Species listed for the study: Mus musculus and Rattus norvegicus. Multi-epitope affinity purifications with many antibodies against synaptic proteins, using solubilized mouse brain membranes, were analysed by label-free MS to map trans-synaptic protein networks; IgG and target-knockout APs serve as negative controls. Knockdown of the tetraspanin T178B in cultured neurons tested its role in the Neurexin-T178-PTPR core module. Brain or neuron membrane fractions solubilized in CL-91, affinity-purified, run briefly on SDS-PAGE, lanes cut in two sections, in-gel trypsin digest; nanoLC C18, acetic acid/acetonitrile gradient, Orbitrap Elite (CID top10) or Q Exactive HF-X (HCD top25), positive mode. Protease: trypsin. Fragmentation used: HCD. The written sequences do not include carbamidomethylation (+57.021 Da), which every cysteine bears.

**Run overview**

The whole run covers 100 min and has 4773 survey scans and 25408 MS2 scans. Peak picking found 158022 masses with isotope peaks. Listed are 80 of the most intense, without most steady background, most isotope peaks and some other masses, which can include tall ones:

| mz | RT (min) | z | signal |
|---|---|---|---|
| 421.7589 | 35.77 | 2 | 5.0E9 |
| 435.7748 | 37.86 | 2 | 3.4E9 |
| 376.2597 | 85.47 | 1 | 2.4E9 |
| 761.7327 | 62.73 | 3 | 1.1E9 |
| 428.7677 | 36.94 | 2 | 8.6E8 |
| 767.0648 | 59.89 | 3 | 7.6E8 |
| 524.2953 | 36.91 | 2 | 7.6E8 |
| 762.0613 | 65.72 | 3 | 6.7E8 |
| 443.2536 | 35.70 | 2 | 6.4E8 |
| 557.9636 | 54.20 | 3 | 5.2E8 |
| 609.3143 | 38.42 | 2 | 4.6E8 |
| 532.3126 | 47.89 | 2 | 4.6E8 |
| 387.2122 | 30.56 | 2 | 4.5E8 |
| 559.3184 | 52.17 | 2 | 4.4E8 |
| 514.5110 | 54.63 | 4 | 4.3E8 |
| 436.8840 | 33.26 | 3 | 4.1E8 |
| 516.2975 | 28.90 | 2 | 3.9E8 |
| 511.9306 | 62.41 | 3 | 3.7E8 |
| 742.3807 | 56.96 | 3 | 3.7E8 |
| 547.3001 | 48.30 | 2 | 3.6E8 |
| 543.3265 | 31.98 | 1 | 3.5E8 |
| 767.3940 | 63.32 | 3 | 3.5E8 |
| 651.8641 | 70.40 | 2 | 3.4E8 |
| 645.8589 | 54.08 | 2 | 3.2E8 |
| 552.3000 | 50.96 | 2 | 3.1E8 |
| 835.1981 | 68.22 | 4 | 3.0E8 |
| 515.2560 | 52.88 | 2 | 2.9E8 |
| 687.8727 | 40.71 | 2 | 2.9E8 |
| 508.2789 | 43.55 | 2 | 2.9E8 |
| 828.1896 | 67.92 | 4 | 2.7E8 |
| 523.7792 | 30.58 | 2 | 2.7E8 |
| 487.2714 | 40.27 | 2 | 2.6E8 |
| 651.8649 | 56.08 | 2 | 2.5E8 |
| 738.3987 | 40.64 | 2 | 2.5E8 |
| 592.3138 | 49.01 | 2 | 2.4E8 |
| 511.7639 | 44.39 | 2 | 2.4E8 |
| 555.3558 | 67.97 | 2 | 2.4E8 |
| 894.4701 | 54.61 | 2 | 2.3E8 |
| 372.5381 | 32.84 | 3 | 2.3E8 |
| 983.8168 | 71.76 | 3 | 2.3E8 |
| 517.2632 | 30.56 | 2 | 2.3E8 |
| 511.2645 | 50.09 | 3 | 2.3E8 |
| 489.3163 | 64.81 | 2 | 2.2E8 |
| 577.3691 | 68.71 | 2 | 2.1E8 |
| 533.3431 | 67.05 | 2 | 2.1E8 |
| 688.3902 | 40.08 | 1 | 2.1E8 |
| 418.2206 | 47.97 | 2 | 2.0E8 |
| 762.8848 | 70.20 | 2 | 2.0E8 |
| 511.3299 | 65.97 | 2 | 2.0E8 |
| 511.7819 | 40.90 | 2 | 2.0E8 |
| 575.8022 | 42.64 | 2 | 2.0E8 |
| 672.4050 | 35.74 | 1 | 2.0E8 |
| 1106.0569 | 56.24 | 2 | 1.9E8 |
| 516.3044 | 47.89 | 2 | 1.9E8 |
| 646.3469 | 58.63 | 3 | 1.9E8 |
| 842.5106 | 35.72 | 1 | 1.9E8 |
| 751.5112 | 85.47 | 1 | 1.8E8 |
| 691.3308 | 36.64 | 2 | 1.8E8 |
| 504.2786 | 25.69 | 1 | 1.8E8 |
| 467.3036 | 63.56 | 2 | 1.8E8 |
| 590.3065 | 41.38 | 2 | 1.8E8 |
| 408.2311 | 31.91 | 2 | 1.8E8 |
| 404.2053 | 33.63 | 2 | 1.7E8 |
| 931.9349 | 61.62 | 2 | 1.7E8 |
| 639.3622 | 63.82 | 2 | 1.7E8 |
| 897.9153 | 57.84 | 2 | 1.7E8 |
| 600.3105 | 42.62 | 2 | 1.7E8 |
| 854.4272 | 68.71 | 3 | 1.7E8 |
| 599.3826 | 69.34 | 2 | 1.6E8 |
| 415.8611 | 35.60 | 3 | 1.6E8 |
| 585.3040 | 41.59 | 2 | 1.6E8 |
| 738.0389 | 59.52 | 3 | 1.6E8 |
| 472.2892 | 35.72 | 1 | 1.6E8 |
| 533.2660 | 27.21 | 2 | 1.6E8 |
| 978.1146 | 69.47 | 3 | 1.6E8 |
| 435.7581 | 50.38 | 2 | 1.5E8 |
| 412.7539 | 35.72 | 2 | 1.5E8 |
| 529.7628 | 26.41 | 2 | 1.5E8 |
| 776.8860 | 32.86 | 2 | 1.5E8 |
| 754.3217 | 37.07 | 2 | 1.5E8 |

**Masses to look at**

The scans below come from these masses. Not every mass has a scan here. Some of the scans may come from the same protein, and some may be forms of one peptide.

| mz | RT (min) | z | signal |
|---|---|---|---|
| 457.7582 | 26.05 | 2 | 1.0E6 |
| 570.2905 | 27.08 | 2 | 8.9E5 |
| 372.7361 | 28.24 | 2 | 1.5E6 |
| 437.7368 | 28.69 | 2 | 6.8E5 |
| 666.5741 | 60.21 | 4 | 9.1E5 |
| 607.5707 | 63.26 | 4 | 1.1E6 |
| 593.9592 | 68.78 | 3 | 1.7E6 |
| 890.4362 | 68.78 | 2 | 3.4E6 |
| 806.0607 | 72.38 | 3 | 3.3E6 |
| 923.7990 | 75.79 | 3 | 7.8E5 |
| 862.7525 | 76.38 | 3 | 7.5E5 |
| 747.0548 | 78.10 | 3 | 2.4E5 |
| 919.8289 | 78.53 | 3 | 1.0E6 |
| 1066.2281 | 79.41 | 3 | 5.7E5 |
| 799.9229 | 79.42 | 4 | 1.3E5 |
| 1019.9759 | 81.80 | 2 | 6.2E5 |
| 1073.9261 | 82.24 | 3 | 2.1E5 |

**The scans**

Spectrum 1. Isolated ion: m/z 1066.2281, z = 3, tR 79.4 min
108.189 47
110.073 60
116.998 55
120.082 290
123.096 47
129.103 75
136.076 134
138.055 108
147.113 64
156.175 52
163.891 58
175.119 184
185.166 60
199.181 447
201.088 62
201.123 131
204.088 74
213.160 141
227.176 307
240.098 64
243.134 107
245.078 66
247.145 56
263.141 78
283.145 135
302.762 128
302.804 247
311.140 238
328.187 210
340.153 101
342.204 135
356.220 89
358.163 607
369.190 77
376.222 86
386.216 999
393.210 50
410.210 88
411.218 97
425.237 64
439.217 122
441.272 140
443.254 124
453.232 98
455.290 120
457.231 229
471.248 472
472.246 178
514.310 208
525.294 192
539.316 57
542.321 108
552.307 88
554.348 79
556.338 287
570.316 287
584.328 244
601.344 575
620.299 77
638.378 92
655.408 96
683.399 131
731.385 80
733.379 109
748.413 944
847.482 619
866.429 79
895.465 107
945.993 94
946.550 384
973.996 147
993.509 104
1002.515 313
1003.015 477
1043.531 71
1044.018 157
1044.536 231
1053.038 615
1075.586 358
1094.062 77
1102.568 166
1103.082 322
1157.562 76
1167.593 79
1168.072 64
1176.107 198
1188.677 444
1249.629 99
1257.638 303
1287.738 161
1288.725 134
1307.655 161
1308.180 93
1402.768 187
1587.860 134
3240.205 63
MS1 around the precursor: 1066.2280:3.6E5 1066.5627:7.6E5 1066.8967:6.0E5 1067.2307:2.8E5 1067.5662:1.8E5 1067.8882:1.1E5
Possible peptides:
* LLEDLVYFVTGGTNSGQDVLEVVFSKPNR [confident]
From: Inositol 1,4,5-trisphosphate-gated calcium channel ITPR1 (Itpr1, P29994, Rattus norvegicus)
Assignments: 175.119: y1; 386.216: y3; 514.310: y4; 601.344: y5; 748.413: y6; 847.482: y7; 946.550: y8; 1075.586: y9; 1188.677: y10; 1287.738: y11; 1402.768: y12; 1587.860: y14; 973.996: y18++; 1002.515: y19++; 1053.038: y20++; 1102.568: y21++; 1176.107: y22++; 1257.638: y23++; 227.176: b2; 356.220: b3; 471.248: b4; 584.328: b5; 683.399: b6; 369.190: y3-NH3; 731.385: y6-NH3; 993.509: y19-H2O++; 1094.062: y21-NH3++; 1167.593: y22-NH3++; 453.232: b4-H2O; 199.181: a2; 443.254: a4; 556.338: a5; 655.408: a6; 185.166: int(LV-CO); 201.123: int(VT); 213.160: int(LV); 243.134: int(LE); 245.078: int(ED); 247.145: int(FV); 263.141: int(VY); 283.145: int(YF-CO); 311.140: int(YF); 328.187: int(DLV); 340.153: int(LED-H2O); 342.204: int(VLE); 358.163: int(LED); 376.222: int(LVY); 410.210: int(VYF); 441.272: int(VLEV); 457.231: int(EDLV); 120.082: F immonium; 136.076: Y immonium; 1003.015: y19++ M+1

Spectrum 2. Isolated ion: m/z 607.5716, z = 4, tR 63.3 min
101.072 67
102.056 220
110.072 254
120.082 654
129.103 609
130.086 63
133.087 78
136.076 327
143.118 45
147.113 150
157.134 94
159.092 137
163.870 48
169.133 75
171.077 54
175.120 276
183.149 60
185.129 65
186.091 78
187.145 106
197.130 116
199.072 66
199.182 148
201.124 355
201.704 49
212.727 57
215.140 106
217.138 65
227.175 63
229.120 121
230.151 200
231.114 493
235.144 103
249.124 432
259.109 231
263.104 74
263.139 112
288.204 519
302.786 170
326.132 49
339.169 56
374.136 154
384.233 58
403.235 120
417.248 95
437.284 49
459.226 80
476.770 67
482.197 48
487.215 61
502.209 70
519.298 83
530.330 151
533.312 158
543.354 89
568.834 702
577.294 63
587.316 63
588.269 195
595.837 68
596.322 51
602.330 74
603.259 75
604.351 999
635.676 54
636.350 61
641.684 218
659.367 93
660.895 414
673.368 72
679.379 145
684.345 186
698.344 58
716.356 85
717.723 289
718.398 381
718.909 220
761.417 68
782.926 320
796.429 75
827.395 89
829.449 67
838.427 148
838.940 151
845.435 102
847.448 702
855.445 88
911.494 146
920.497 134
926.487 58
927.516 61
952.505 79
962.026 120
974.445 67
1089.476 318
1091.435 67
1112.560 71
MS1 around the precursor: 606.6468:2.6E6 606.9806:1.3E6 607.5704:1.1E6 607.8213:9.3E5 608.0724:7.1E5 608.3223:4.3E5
Possible peptides:
* EFDLTKEEDLAALRHEIELR [confident]
From: Dynamin-like GTPase OPA1, mitochondrial (Opa1, Q2TA68, Rattus norvegicus)
Assignments: 175.120: y1; 288.204: y2; 417.248: y3; 530.330: y4; 659.367: y5; 796.429: y6; 476.770: y7++; 533.312: y8++; 568.834: y9++; 604.351: y10++; 403.235: y10+++; 660.895: y11++; 718.398: y12++; 782.926: y13++; 847.448: y14++; 911.494: y15++; 962.026: y16++; 641.684: y16+++; 679.379: y17+++; 717.723: y18+++; 595.837: y10-NH3++; 838.940: y14-NH3++; 259.109: b2-H2O; 374.136: b3-H2O; 487.215: b4-H2O; 588.269: b5-H2O; 716.356: b6-H2O; 974.445: b8-H2O; 1089.476: b9-H2O; 102.056: a1; 249.124: a2; 157.134: int(LA-CO); 185.129: int(LA); 187.145: int(LT-CO); 197.130: int(LT-H2O); 201.124: int(DL-CO); 215.140: int(LT); 229.120: int(DL); 230.151: int(TK); 263.104: int(FD); 110.072: H immonium; 120.082: F immonium

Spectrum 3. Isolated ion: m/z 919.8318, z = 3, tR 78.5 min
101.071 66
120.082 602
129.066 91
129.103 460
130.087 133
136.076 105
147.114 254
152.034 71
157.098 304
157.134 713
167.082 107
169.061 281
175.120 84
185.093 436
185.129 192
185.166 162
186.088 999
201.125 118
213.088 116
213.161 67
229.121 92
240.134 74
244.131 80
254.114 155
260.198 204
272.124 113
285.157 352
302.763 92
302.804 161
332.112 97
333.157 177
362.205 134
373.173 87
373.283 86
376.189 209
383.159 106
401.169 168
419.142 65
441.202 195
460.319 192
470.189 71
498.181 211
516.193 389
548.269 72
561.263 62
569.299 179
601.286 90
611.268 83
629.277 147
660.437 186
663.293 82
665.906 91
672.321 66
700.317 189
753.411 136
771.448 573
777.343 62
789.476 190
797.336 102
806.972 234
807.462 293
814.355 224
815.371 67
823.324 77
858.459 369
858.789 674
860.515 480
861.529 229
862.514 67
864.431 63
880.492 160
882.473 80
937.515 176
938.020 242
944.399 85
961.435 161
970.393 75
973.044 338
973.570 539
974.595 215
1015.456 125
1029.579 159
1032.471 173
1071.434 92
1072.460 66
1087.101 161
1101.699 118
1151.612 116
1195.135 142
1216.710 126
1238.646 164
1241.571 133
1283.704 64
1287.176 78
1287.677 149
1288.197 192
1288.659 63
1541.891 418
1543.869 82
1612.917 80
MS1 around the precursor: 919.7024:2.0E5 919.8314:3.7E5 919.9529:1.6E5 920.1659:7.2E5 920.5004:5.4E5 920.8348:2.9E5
Possible peptides:
* ALPSSEDLANFAPDLDKIAESLSLLK [confident]
From: Dynamin-like GTPase OPA1, mitochondrial (Opa1, Q2TA68, Rattus norvegicus)
Assignments: 147.114: y1; 260.198: y2; 373.283: y3; 460.319: y4; 660.437: y6; 789.476: y7; 860.515: y8; 1101.699: y10; 1216.710: y11; 1541.891: y14; 771.448: y14++; 1612.917: y15; 806.972: y15++; 880.492: y16++; 937.515: y17++; 973.044: y18++; 1029.579: y19++; 1087.101: y20++; 1151.612: y21++; 1195.135: y22++; 1238.646: y23++; 1287.176: y24++; 858.459: y24+++; 185.129: b2; 700.317: b7; 129.103: y1-H2O; 130.087: y1-NH3; 157.134: a2; 672.321: a7; 254.114: int(PSS-H2O); 272.124: int(PSS); 332.112: int(SED); 333.157: int(ANF); 401.169: int(PSSE); 419.142: int(SSED); 441.202: int(PDLD); 516.193: int(PSSED); 569.299: int(PDLDK); 629.277: int(PSSEDL); 120.082: F immonium; 858.789: y24+++ M+1; 938.020: y17++ M+1; 1287.677: y24++ M+1

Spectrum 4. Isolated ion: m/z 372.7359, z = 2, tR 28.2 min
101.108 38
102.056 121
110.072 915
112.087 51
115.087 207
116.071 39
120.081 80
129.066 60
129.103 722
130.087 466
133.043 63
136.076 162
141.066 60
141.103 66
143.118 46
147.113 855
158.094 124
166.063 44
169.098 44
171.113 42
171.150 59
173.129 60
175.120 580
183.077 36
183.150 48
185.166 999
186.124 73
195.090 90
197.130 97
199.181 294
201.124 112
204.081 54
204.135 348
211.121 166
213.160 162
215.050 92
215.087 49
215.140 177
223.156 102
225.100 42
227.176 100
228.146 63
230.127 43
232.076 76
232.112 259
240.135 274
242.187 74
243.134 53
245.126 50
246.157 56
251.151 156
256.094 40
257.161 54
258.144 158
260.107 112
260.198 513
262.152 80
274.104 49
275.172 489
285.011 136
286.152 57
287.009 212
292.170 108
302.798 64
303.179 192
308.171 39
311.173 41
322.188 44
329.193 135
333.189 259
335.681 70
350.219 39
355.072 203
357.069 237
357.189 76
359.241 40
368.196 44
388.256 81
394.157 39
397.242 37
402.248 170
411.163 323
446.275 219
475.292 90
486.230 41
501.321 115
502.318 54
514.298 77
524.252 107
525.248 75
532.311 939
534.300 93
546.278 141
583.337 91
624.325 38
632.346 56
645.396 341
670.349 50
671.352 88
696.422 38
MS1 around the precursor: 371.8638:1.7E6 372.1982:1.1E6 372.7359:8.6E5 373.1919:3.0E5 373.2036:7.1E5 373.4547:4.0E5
Possible peptides:
* VLGSIAGK [confident]
From: Inositol 1,4,5-trisphosphate-gated calcium channel ITPR1 (Itpr1, P29994, Rattus norvegicus)
Assignments: 147.113: y1; 204.135: y2; 275.172: y3; 388.256: y4; 475.292: y5; 532.311: y6; 645.396: y7; 213.160: b2; 129.103: y1-H2O; 130.087: y1-NH3; 186.124: y2-H2O; 257.161: y3-H2O; 258.144: y3-NH3; 514.298: y6-H2O; 185.166: a2; 242.187: a3; 101.108: K immonium

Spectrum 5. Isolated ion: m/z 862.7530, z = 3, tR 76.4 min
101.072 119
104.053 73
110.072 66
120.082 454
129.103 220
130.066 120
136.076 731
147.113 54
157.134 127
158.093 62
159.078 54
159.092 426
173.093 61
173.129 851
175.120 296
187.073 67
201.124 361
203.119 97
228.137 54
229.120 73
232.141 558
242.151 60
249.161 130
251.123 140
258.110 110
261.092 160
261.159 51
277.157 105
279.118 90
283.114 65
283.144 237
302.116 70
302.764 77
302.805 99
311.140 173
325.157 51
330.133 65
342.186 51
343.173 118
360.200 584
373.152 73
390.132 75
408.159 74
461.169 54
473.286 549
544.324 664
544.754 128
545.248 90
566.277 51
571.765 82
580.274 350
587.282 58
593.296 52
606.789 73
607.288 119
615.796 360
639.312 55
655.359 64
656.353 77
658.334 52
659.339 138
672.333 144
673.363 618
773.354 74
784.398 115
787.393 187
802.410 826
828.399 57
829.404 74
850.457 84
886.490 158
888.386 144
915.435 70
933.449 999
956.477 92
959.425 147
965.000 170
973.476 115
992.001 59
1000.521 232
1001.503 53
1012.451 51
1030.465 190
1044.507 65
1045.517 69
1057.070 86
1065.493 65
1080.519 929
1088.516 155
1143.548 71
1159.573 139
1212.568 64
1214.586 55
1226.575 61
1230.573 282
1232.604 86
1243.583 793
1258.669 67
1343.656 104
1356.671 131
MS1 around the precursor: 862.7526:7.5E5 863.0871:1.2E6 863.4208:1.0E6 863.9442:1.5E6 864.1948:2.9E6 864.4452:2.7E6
Possible peptides:
* SISDKQQWDAAIYFMEEALQGR [confident]
From: Dynamin-like GTPase OPA1, mitochondrial (Opa1, Q2TA68, Rattus norvegicus)
Assignments: 175.120: y1; 232.141: y2; 360.200: y3; 473.286: y4; 544.324: y5; 673.363: y6; 802.410: y7; 933.449: y8; 1080.519: y9; 1243.583: y10; 1356.671: y11; 201.124: b2; 659.339: b6; 787.393: b7; 973.476: b8; 1088.516: b9; 544.754: b9++; 580.274: b10++; 1230.573: b11; 615.796: b11++; 1343.656: b12; 672.333: b12++; 158.093: y1-NH3; 343.173: y3-NH3; 655.359: y6-H2O; 784.398: y7-H2O; 915.435: y8-H2O; 1226.575: y10-NH3; 571.765: b10-NH3++; 1212.568: b11-H2O; 606.789: b11-H2O++; 607.288: b11-NH3++; 173.129: a2; 159.078: int(DA-CO); 187.073: int(DA); 242.151: int(LQ); 249.161: int(IY-CO); 251.123: int(FM-CO); 258.110: int(DAA); 261.092: int(ME); 277.157: int(IY); 279.118: int(FM); 283.144: int(YF-CO); 302.116: int(WD); 311.140: int(YF); 330.133: int(EEA); 373.152: int(WDA); 390.132: int(MEE); 408.159: int(FME); 461.169: int(MEEA); 101.072: Q immonium; 104.053: M immonium; 120.082: F immonium; 136.076: Y immonium; 159.092: W immonium

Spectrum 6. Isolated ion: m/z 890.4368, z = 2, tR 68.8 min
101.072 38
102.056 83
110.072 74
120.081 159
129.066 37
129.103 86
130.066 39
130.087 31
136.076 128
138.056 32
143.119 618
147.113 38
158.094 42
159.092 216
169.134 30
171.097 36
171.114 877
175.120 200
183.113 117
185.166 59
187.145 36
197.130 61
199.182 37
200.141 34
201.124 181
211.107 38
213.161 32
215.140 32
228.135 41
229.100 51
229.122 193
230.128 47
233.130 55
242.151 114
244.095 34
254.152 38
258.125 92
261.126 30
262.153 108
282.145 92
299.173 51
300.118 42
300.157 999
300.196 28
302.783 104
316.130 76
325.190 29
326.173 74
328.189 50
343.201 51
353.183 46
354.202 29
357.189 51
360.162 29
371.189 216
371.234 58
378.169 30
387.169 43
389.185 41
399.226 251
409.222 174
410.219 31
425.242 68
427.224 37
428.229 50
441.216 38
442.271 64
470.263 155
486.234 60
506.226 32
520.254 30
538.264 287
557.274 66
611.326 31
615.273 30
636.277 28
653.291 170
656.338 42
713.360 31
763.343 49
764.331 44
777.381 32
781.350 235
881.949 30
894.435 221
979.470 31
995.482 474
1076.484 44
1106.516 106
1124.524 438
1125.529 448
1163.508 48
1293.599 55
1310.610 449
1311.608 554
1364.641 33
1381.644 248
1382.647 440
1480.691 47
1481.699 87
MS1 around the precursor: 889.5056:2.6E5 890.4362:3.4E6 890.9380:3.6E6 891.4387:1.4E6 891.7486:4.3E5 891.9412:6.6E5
Possible peptides:
* AVEVAWETLQDEFSR [confident]
From: Dynamin-like GTPase OPA1, mitochondrial (Opa1, Q2TA68, Rattus norvegicus)
Assignments: 175.120: y1; 262.153: y2; 409.222: y3; 538.264: y4; 653.291: y5; 781.350: y6; 894.435: y7; 995.482: y8; 1124.524: y9; 1310.610: y10; 1381.644: y11; 171.114: b2; 300.157: b3; 399.226: b4; 470.263: b5; 656.338: b6; 158.094: y1-NH3; 520.254: y4-H2O; 763.343: y6-H2O; 764.331: y6-NH3; 1106.516: y9-H2O; 282.145: b3-H2O; 143.119: a2; 371.234: a4; 442.271: a5; 187.145: int(TL-CO); 197.130: int(TL-H2O); 215.140: int(TL); 230.128: int(AW-CO); 242.151: int(LQ); 244.095: int(QD); 258.125: int(AW); 316.130: int(WE); 325.190: int(TLQ-H2O); 328.189: int(VEV); 343.201: int(TLQ); 387.169: int(AWE); 486.234: int(EVAW); 101.072: Q immonium; 102.056: E immonium; 120.081: F immonium; 159.092: W immonium; 1125.529: y9 M+1; 1311.608: y10 M+1

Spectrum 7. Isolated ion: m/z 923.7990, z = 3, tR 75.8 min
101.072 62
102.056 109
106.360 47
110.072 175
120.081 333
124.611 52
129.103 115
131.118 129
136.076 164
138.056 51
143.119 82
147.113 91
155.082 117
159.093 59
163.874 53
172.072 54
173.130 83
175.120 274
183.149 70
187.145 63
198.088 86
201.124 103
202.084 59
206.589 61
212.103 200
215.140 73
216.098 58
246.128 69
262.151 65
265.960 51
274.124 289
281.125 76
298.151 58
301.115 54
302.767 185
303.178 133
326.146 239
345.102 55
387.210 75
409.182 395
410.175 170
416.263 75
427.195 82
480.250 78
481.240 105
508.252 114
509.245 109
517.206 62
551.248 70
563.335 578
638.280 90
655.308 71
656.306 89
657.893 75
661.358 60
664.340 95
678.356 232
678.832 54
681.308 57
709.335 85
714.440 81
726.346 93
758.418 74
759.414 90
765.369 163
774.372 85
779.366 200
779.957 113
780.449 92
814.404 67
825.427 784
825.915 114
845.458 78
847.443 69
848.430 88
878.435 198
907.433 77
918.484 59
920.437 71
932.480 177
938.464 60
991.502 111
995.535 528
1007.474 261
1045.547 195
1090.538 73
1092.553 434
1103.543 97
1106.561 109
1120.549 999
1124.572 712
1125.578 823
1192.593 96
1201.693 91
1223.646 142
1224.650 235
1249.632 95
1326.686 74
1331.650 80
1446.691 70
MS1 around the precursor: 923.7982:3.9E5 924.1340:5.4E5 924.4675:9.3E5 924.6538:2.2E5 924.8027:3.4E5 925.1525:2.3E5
Possible peptides:
* LCIFDRDSLPGGNTVEAVFDFIQR [confident]
From: Interleukin-1 receptor accessory protein (Il1rap, D1M8S3, Rattus norvegicus)
Assignments: 175.120: y1; 303.178: y2; 416.263: y3; 563.335: y4; 678.356: y5; 825.427: y6; 995.535: y8; 1124.572: y9; 1223.646: y10; 274.124: b2; 387.210: b3; 920.437: b7; 1007.474: b8; 1120.549: b9; 1331.650: b12; 1106.561: y9-H2O; 765.369: b14-NH3++; 814.404: b15-H2O++; 246.128: a2; 1092.553: a9; 212.103: int(PGG); 326.146: int(PGGN); 410.175: int(FDF); 427.195: int(PGGNT); 509.245: int(VFDF); 101.072: Q immonium; 102.056: E immonium; 120.081: F immonium; 1125.578: y9 M+1

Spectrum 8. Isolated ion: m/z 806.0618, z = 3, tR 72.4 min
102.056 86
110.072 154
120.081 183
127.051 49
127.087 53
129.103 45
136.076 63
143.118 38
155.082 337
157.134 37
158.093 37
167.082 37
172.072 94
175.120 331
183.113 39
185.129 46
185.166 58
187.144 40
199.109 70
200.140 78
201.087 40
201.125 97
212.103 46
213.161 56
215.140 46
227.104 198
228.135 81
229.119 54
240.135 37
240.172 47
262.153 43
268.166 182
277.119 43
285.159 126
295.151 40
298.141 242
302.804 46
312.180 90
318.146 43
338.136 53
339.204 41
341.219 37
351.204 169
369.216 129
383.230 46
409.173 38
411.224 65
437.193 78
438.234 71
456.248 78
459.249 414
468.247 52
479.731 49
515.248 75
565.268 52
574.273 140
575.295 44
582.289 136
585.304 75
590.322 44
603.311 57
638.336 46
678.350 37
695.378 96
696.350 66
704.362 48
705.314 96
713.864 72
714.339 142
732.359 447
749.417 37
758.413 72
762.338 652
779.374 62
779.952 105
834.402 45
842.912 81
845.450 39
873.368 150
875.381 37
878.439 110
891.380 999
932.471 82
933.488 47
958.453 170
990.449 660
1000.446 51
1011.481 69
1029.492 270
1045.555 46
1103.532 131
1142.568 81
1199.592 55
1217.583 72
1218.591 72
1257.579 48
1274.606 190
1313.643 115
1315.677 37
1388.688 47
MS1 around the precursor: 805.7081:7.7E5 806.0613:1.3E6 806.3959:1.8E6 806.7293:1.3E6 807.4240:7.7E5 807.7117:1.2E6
Possible peptides: no confident match

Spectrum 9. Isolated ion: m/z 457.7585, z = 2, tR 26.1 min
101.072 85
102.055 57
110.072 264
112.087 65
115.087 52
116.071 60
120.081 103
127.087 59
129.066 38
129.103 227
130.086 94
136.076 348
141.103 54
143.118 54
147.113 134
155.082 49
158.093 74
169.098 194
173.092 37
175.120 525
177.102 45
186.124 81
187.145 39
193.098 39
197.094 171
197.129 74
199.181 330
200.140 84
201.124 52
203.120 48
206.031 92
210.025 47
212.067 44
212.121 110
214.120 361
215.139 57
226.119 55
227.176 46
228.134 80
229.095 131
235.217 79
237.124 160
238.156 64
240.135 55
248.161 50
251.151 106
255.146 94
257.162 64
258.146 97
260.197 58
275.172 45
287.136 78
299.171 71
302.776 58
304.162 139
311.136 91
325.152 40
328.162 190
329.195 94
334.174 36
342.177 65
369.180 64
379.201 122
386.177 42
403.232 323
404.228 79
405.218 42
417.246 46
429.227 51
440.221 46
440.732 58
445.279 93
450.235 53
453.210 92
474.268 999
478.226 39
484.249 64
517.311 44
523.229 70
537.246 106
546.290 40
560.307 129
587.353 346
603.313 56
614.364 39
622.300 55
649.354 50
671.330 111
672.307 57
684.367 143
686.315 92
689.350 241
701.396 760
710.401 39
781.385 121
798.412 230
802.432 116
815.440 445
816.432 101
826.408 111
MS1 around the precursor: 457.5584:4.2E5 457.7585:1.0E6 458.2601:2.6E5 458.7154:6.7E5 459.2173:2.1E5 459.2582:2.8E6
Possible peptides:
* VNNLAVER [confident]
From: BMP/retinoic acid-inducible neural-specific protein 3 (Brinp3, Q499E0, Mus musculus)
Assignments: 175.120: y1; 304.162: y2; 403.232: y3; 474.268: y4; 587.353: y5; 701.396: y6; 815.440: y7; 214.120: b2; 328.162: b3; 158.093: y1-NH3; 287.136: y2-NH3; 684.367: y6-NH3; 798.412: y7-NH3; 197.094: b2-NH3; 311.136: b3-NH3; 186.124: a2; 200.140: int(NL-CO); 228.134: int(NL); 229.095: int(NN); 299.171: int(NLA); 342.177: int(NNL); 102.055: E immonium; 112.087: R-NH3 immonium

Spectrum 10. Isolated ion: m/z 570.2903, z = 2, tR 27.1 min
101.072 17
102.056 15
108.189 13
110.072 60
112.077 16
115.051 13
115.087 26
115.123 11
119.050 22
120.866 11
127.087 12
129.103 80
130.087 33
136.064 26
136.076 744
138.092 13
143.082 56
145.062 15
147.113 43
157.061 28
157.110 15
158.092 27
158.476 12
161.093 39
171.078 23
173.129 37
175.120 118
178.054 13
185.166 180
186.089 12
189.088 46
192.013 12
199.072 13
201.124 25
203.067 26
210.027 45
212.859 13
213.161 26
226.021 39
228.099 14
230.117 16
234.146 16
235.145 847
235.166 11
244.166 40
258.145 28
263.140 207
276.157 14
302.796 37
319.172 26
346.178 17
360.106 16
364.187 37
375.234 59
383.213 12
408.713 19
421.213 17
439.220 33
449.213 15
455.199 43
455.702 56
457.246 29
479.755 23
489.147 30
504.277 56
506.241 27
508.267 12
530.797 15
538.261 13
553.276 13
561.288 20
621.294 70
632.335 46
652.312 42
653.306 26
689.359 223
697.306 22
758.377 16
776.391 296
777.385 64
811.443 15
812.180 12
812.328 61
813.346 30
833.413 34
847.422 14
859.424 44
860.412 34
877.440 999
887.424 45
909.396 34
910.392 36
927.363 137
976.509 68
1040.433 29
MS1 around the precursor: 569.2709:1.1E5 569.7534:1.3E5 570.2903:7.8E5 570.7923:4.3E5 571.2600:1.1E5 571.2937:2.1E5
Possible peptides:
* YVTSGQESLR [confident]
From: Rho GTPase activating protein 32 (Arhgap32, A0ABK0LN08, Rattus norvegicus)
Assignments: 175.120: y1; 375.234: y3; 504.277: y4; 632.335: y5; 689.359: y6; 776.391: y7; 877.440: y8; 439.220: y8++; 976.509: y9; 263.140: b2; 364.187: b3; 157.110: y1-H2O; 158.092: y1-NH3; 758.377: y7-H2O; 859.424: y8-H2O; 860.412: y8-NH3; 479.755: y9-H2O++; 346.178: b3-H2O; 235.145: a2; 561.288: precursor-H2O++; 145.062: int(SG); 161.093: int(TS-CO); 171.078: int(TS-H2O); 173.129: int(VT-CO); 186.089: int(GQ); 189.088: int(TS); 201.124: int(VT); 101.072: Q immonium; 102.056: E immonium; 136.076: Y immonium

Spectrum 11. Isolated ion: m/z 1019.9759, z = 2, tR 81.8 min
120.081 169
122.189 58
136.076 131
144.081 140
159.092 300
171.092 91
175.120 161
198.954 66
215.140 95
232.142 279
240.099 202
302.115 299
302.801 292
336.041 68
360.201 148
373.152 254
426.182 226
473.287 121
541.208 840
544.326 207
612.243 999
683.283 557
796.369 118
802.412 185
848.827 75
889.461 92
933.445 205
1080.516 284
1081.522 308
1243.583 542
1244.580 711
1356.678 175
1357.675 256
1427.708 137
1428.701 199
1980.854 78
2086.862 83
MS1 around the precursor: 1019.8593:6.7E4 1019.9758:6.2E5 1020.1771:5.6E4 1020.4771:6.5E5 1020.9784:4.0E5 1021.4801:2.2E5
Compared with scan 5, this peptide measures about 547.30 Da lighter. Shared peaks include that scan's y3, y4, y5, y7, y8, y9, y10 and y11. Moved by the same mass: scan 5's b7 to 240.099 (b2 here), b8 to 426.182 (b3 here), b9 to 541.208 (b4 here), b11 to 683.283 (b6 here), b12 to 796.369 (b7 here).
Possible peptides:
* [-17.0265]-QQWDAAIYFMEEALQGR [confident]
From: Dynamin-like GTPase OPA1, mitochondrial (Opa1, Q2TA68, Rattus norvegicus)
Assignments: 175.120: y1; 232.142: y2; 360.201: y3; 473.287: y4; 544.326: y5; 802.412: y7; 933.445: y8; 1080.516: y9; 1243.583: y10; 1356.678: y11; 1427.708: y12; 240.099: b2; 426.182: b3; 541.208: b4; 612.243: b5; 683.283: b6; 796.369: b7; 302.115: int(WD); 373.152: int(WDA); 120.081: F immonium; 136.076: Y immonium; 159.092: W immonium; 1081.522: y9 M+1; 1244.580: y10 M+1; 1357.675: y11 M+1; 1428.701: y12 M+1

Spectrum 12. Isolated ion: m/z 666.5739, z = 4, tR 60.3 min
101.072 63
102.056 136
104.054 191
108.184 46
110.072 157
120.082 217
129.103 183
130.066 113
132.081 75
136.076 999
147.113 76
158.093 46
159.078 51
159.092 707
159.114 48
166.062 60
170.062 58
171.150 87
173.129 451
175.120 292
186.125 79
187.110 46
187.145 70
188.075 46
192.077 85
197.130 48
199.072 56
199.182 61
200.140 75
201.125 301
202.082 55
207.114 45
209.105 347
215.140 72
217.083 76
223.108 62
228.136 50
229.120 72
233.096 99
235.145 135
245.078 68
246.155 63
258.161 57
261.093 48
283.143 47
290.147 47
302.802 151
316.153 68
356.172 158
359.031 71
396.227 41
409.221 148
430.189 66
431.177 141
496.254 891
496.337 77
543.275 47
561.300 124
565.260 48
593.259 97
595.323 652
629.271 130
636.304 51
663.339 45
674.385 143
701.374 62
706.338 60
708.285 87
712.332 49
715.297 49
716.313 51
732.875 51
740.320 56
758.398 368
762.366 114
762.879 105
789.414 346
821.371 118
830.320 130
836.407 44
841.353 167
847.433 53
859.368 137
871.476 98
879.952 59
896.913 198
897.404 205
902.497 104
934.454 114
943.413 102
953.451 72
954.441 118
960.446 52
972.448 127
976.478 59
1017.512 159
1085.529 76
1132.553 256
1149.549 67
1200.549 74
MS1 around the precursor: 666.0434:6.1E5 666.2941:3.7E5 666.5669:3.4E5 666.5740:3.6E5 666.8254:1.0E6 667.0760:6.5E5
Possible peptides:
* AHFGTDETILDGKEYDIYVSYAR [confident]
From: Interleukin-1 receptor accessory protein (Il1rap, D1M8S3, Rattus norvegicus)
Assignments: 175.120: y1; 246.155: y2; 409.221: y3; 496.254: y4; 595.323: y5; 758.398: y6; 871.476: y7; 1149.549: y9; 209.105: b2; 356.172: b3; 629.271: b6; 859.368: b8; 430.189: b8++; 972.448: b9; 1085.529: b10; 543.275: b10++; 1200.549: b11; 896.913: b16++; 953.451: b17++; 158.093: y1-NH3; 1132.553: y9-NH3; 841.353: b8-H2O; 954.441: b9-H2O; 159.078: int(GT); 159.114: int(VS-CO); 186.125: int(GK); 187.110: int(VS); 187.145: int(TI-CO); 197.130: int(TI-H2O); 199.072: int(TD-H2O); 201.125: int(LD-CO); 215.140: int(TI); 217.083: int(TD); 229.120: int(LD); 245.078: int(DE); 102.056: E immonium; 110.072: H immonium; 120.082: F immonium; 136.076: Y immonium

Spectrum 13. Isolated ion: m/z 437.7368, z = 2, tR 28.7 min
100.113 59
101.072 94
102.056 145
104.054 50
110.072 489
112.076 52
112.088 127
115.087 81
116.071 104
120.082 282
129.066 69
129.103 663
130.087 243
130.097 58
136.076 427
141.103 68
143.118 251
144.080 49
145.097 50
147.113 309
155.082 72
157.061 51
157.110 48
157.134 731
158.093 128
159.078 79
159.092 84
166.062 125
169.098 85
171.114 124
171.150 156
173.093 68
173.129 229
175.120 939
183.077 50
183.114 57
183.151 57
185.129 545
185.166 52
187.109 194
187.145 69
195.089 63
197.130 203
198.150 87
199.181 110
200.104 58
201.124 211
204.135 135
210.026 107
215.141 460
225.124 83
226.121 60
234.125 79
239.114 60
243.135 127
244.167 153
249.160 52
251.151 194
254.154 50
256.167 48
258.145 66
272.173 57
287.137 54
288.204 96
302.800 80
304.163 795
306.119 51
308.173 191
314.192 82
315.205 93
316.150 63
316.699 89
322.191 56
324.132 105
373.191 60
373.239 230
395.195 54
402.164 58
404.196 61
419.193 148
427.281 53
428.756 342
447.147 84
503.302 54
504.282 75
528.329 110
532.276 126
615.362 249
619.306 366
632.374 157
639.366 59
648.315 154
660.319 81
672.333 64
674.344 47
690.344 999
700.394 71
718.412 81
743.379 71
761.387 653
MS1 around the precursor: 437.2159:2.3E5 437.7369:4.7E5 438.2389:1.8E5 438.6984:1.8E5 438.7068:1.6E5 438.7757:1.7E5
Possible peptides:
* LAASLDER [confident]
From: CACN subunit beta associated regulatory protein (Cbarp, F1MAS1, Rattus norvegicus)
Assignments: 175.120: y1; 304.163: y2; 419.193: y3; 532.276: y4; 619.306: y5; 690.344: y6; 761.387: y7; 185.129: b2; 256.167: b3; 157.110: y1-H2O; 158.093: y1-NH3; 287.137: y2-NH3; 402.164: y3-NH3; 672.333: y6-H2O; 743.379: y7-H2O; 157.134: a2; 316.150: int(SLD); 102.056: E immonium; 112.088: R-NH3 immonium

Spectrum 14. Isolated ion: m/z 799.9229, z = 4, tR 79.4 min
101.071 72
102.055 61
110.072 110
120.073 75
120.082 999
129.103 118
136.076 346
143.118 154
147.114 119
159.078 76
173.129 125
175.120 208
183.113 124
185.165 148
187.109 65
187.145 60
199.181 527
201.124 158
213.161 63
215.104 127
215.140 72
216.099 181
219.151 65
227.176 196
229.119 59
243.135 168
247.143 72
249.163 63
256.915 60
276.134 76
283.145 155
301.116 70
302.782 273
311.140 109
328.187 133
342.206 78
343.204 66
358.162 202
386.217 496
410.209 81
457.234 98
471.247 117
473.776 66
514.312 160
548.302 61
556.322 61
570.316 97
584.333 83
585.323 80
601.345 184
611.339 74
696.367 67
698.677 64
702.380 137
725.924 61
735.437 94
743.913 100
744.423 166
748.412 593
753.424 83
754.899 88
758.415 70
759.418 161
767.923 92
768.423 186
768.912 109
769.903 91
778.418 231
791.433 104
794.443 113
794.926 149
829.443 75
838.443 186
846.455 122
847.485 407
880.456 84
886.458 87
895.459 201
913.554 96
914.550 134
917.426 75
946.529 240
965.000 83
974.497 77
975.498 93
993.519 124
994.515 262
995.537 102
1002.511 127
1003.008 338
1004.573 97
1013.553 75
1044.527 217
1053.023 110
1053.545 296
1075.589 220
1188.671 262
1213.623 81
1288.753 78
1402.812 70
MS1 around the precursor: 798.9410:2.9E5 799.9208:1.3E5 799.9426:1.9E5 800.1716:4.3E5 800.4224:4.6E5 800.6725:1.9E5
Same neutral mass as scan 1, in a different charge state and at about the same time. The peaks in common include scan 1's y5, y6, y7, y8, y9, y10, y19++ and y20++.
Possible peptides:
* LLEDLVYFVTGGTNSGQDVLEVVFSKPNR [confident]
From: Inositol 1,4,5-trisphosphate-gated calcium channel ITPR1 (Itpr1, P29994, Rattus norvegicus)
Assignments: 175.120: y1; 386.217: y3; 514.312: y4; 601.345: y5; 748.412: y6; 847.485: y7; 946.529: y8; 473.776: y8++; 1075.589: y9; 1188.671: y10; 794.443: y14++; 1002.511: y19++; 1053.023: y20++; 227.176: b2; 471.247: b4; 584.333: b5; 846.455: b7; 993.519: b8; 829.443: y15-NH3++; 886.458: y16-NH3++; 965.000: y18-H2O++; 1044.527: y20-NH3++; 199.181: a2; 159.078: int(TG); 173.129: int(VT-CO); 183.113: int(VT-H2O); 185.165: int(LV-CO); 187.109: int(DV-CO); 201.124: int(VT); 213.161: int(LV); 215.104: int(DV); 215.140: int(LE-CO); 216.099: int(TN); 219.151: int(FV-CO); 229.119: int(DL); 243.135: int(LE); 247.143: int(FV); 283.145: int(YF-CO); 301.116: int(GQD); 311.140: int(YF); 328.187: int(DLV); 342.206: int(VLE); 358.162: int(LED); 410.209: int(VYF); 457.234: int(EDLV); 101.071: Q immonium; 102.055: E immonium; 120.082: F immonium; 136.076: Y immonium

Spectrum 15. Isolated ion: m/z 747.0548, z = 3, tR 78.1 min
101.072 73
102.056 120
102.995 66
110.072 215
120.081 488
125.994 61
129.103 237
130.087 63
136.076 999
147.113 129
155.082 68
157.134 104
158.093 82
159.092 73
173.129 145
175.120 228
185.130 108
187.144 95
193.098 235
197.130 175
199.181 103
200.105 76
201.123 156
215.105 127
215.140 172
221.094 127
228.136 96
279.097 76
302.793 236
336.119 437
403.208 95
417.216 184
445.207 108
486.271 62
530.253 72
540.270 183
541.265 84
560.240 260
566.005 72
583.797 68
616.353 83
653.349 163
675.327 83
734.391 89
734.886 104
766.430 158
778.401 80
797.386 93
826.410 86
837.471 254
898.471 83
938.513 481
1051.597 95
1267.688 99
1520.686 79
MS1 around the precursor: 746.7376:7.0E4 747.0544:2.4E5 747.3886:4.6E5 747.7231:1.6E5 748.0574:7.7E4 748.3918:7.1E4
Possible peptides:
* [-17.0265]-QIGYDVLAEDTITALLHNNR [confident]
From: Inositol 1,4,5-trisphosphate-gated calcium channel ITPR1 (Itpr1, P29994, Rattus norvegicus)
Assignments: 175.120: y1; 403.208: y3; 540.270: y4; 653.349: y5; 766.430: y6; 837.471: y7; 938.513: y8; 1051.597: y9; 1267.688: y11; 734.391: y13++; 445.207: b4; 560.240: b5; 158.093: y1-NH3; 826.410: b8-NH3; 197.130: a2; 417.216: a4; 157.134: int(LA-CO); 185.130: int(LA); 187.144: int(TI-CO); 193.098: int(GY-CO); 215.105: int(DV); 215.140: int(TI); 221.094: int(GY); 279.097: int(YD); 336.119: int(GYD); 101.072: Q immonium; 102.056: E immonium; 110.072: H immonium; 136.076: Y immonium; 734.886: y13++ M+1

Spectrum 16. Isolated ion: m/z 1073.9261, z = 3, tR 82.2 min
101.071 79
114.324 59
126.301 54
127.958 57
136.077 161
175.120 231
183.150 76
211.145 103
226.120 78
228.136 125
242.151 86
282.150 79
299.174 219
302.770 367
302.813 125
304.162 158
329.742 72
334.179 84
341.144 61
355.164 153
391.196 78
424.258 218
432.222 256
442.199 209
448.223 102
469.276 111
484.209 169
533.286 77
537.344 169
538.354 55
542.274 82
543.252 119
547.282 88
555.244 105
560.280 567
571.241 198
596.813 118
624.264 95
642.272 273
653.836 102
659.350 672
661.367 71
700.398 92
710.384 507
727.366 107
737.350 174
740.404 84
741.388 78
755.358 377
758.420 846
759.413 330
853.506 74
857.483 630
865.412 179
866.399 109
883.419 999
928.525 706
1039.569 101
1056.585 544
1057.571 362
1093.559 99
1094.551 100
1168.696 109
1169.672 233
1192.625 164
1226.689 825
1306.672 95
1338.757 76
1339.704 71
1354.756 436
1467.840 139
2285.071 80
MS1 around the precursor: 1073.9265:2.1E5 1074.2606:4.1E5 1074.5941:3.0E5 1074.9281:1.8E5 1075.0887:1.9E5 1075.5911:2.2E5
Possible peptides:
* SPQEEALQPLVNLYGLLQGLQAVVVQQER [confident]
From: Rho guanine nucleotide exchange factor 2 (Arhgef2, Q5FVC2, Rattus norvegicus)
Assignments: 175.120: y1; 304.162: y2; 432.222: y3; 560.280: y4; 659.350: y5; 758.420: y6; 857.483: y7; 928.525: y8; 1056.585: y9; 1169.672: y10; 1226.689: y11; 1354.756: y12; 1467.840: y13; 442.199: b4; 571.241: b5; 642.272: b6; 755.358: b7; 883.419: b8; 1093.559: b10; 1192.625: b11; 1306.672: b12; 542.274: y4-H2O; 543.252: y4-NH3; 740.404: y6-H2O; 741.388: y6-NH3; 1039.569: y9-NH3; 624.264: b6-H2O; 737.350: b7-H2O; 865.412: b8-H2O; 866.399: b8-NH3; 727.366: a7; 183.150: int(PL-CO); 211.145: int(PL); 226.120: int(PQ); 228.136: int(NL); 242.151: int(LQ); 299.174: int(LQG); 334.179: int(LYG); 355.164: int(PQE); 391.196: int(NLY); 424.258: int(PLVN); 448.223: int(NLYG); 484.209: int(PQEE); 537.344: int(PLVNL); 555.244: int(PQEEA); 101.071: Q immonium; 136.077: Y immonium

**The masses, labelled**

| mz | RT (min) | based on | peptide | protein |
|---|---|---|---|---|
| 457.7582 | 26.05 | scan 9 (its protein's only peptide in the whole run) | VNNLAVER | Brinp3 (rests on one peptide) |
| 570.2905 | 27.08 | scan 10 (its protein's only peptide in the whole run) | YVTSGQESLR | Arhgap32 (rests on one peptide) |
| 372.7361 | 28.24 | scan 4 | VLGSIAGK | Itpr1 |
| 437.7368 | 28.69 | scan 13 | LAASLDER | Cbarp |
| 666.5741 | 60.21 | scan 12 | AHFGTDETILDGKEYDIYVSYAR | Il1rap |
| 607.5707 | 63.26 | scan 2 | EFDLTKEEDLAALRHEIELR | Opa1 |
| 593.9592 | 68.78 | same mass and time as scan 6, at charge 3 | AVEVAWETLQDEFSR | Opa1 |
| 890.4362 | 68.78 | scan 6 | AVEVAWETLQDEFSR | Opa1 |
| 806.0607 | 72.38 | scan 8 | unknown | - |
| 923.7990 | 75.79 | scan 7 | LCIFDRDSLPGGNTVEAVFDFIQR | Il1rap |
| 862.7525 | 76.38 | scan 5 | SISDKQQWDAAIYFMEEALQGR | Opa1 |
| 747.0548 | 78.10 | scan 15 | [-17.0265]-QIGYDVLAEDTITALLHNNR | Itpr1 |
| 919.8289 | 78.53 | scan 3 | ALPSSEDLANFAPDLDKIAESLSLLK | Opa1 |
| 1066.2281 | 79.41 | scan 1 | LLEDLVYFVTGGTNSGQDVLEVVFSKPNR | Itpr1 |
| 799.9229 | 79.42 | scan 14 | LLEDLVYFVTGGTNSGQDVLEVVFSKPNR | Itpr1 |
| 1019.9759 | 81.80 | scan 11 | [-17.0265]-QQWDAAIYFMEEALQGR | Opa1 |
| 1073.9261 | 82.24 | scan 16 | SPQEEALQPLVNLYGLLQGLQAVVVQQER | Arhgef2 |

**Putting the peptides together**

- Scans 1, 4, 14 and 15: 3 peptides of Inositol 1,4,5-trisphosphate-gated calcium channel ITPR1 (Itpr1, P29994, Rattus norvegicus). These scans cover residues 452-459, 476-504 and 584-603 of its 2750 residues.
- Scans 2, 3, 5, 6 and 11: 5 peptides of Dynamin-like GTPase OPA1, mitochondrial (Opa1, Q2TA68, Rattus norvegicus). These scans cover residues 155-180, 347-366, 669-683 and 734-755 of its 960 residues.
- Scans 7 and 12: 2 peptides of Interleukin-1 receptor accessory protein (Il1rap, D1M8S3, Rattus norvegicus). These scans cover residues 391-413 and 437-460 of its 685 residues.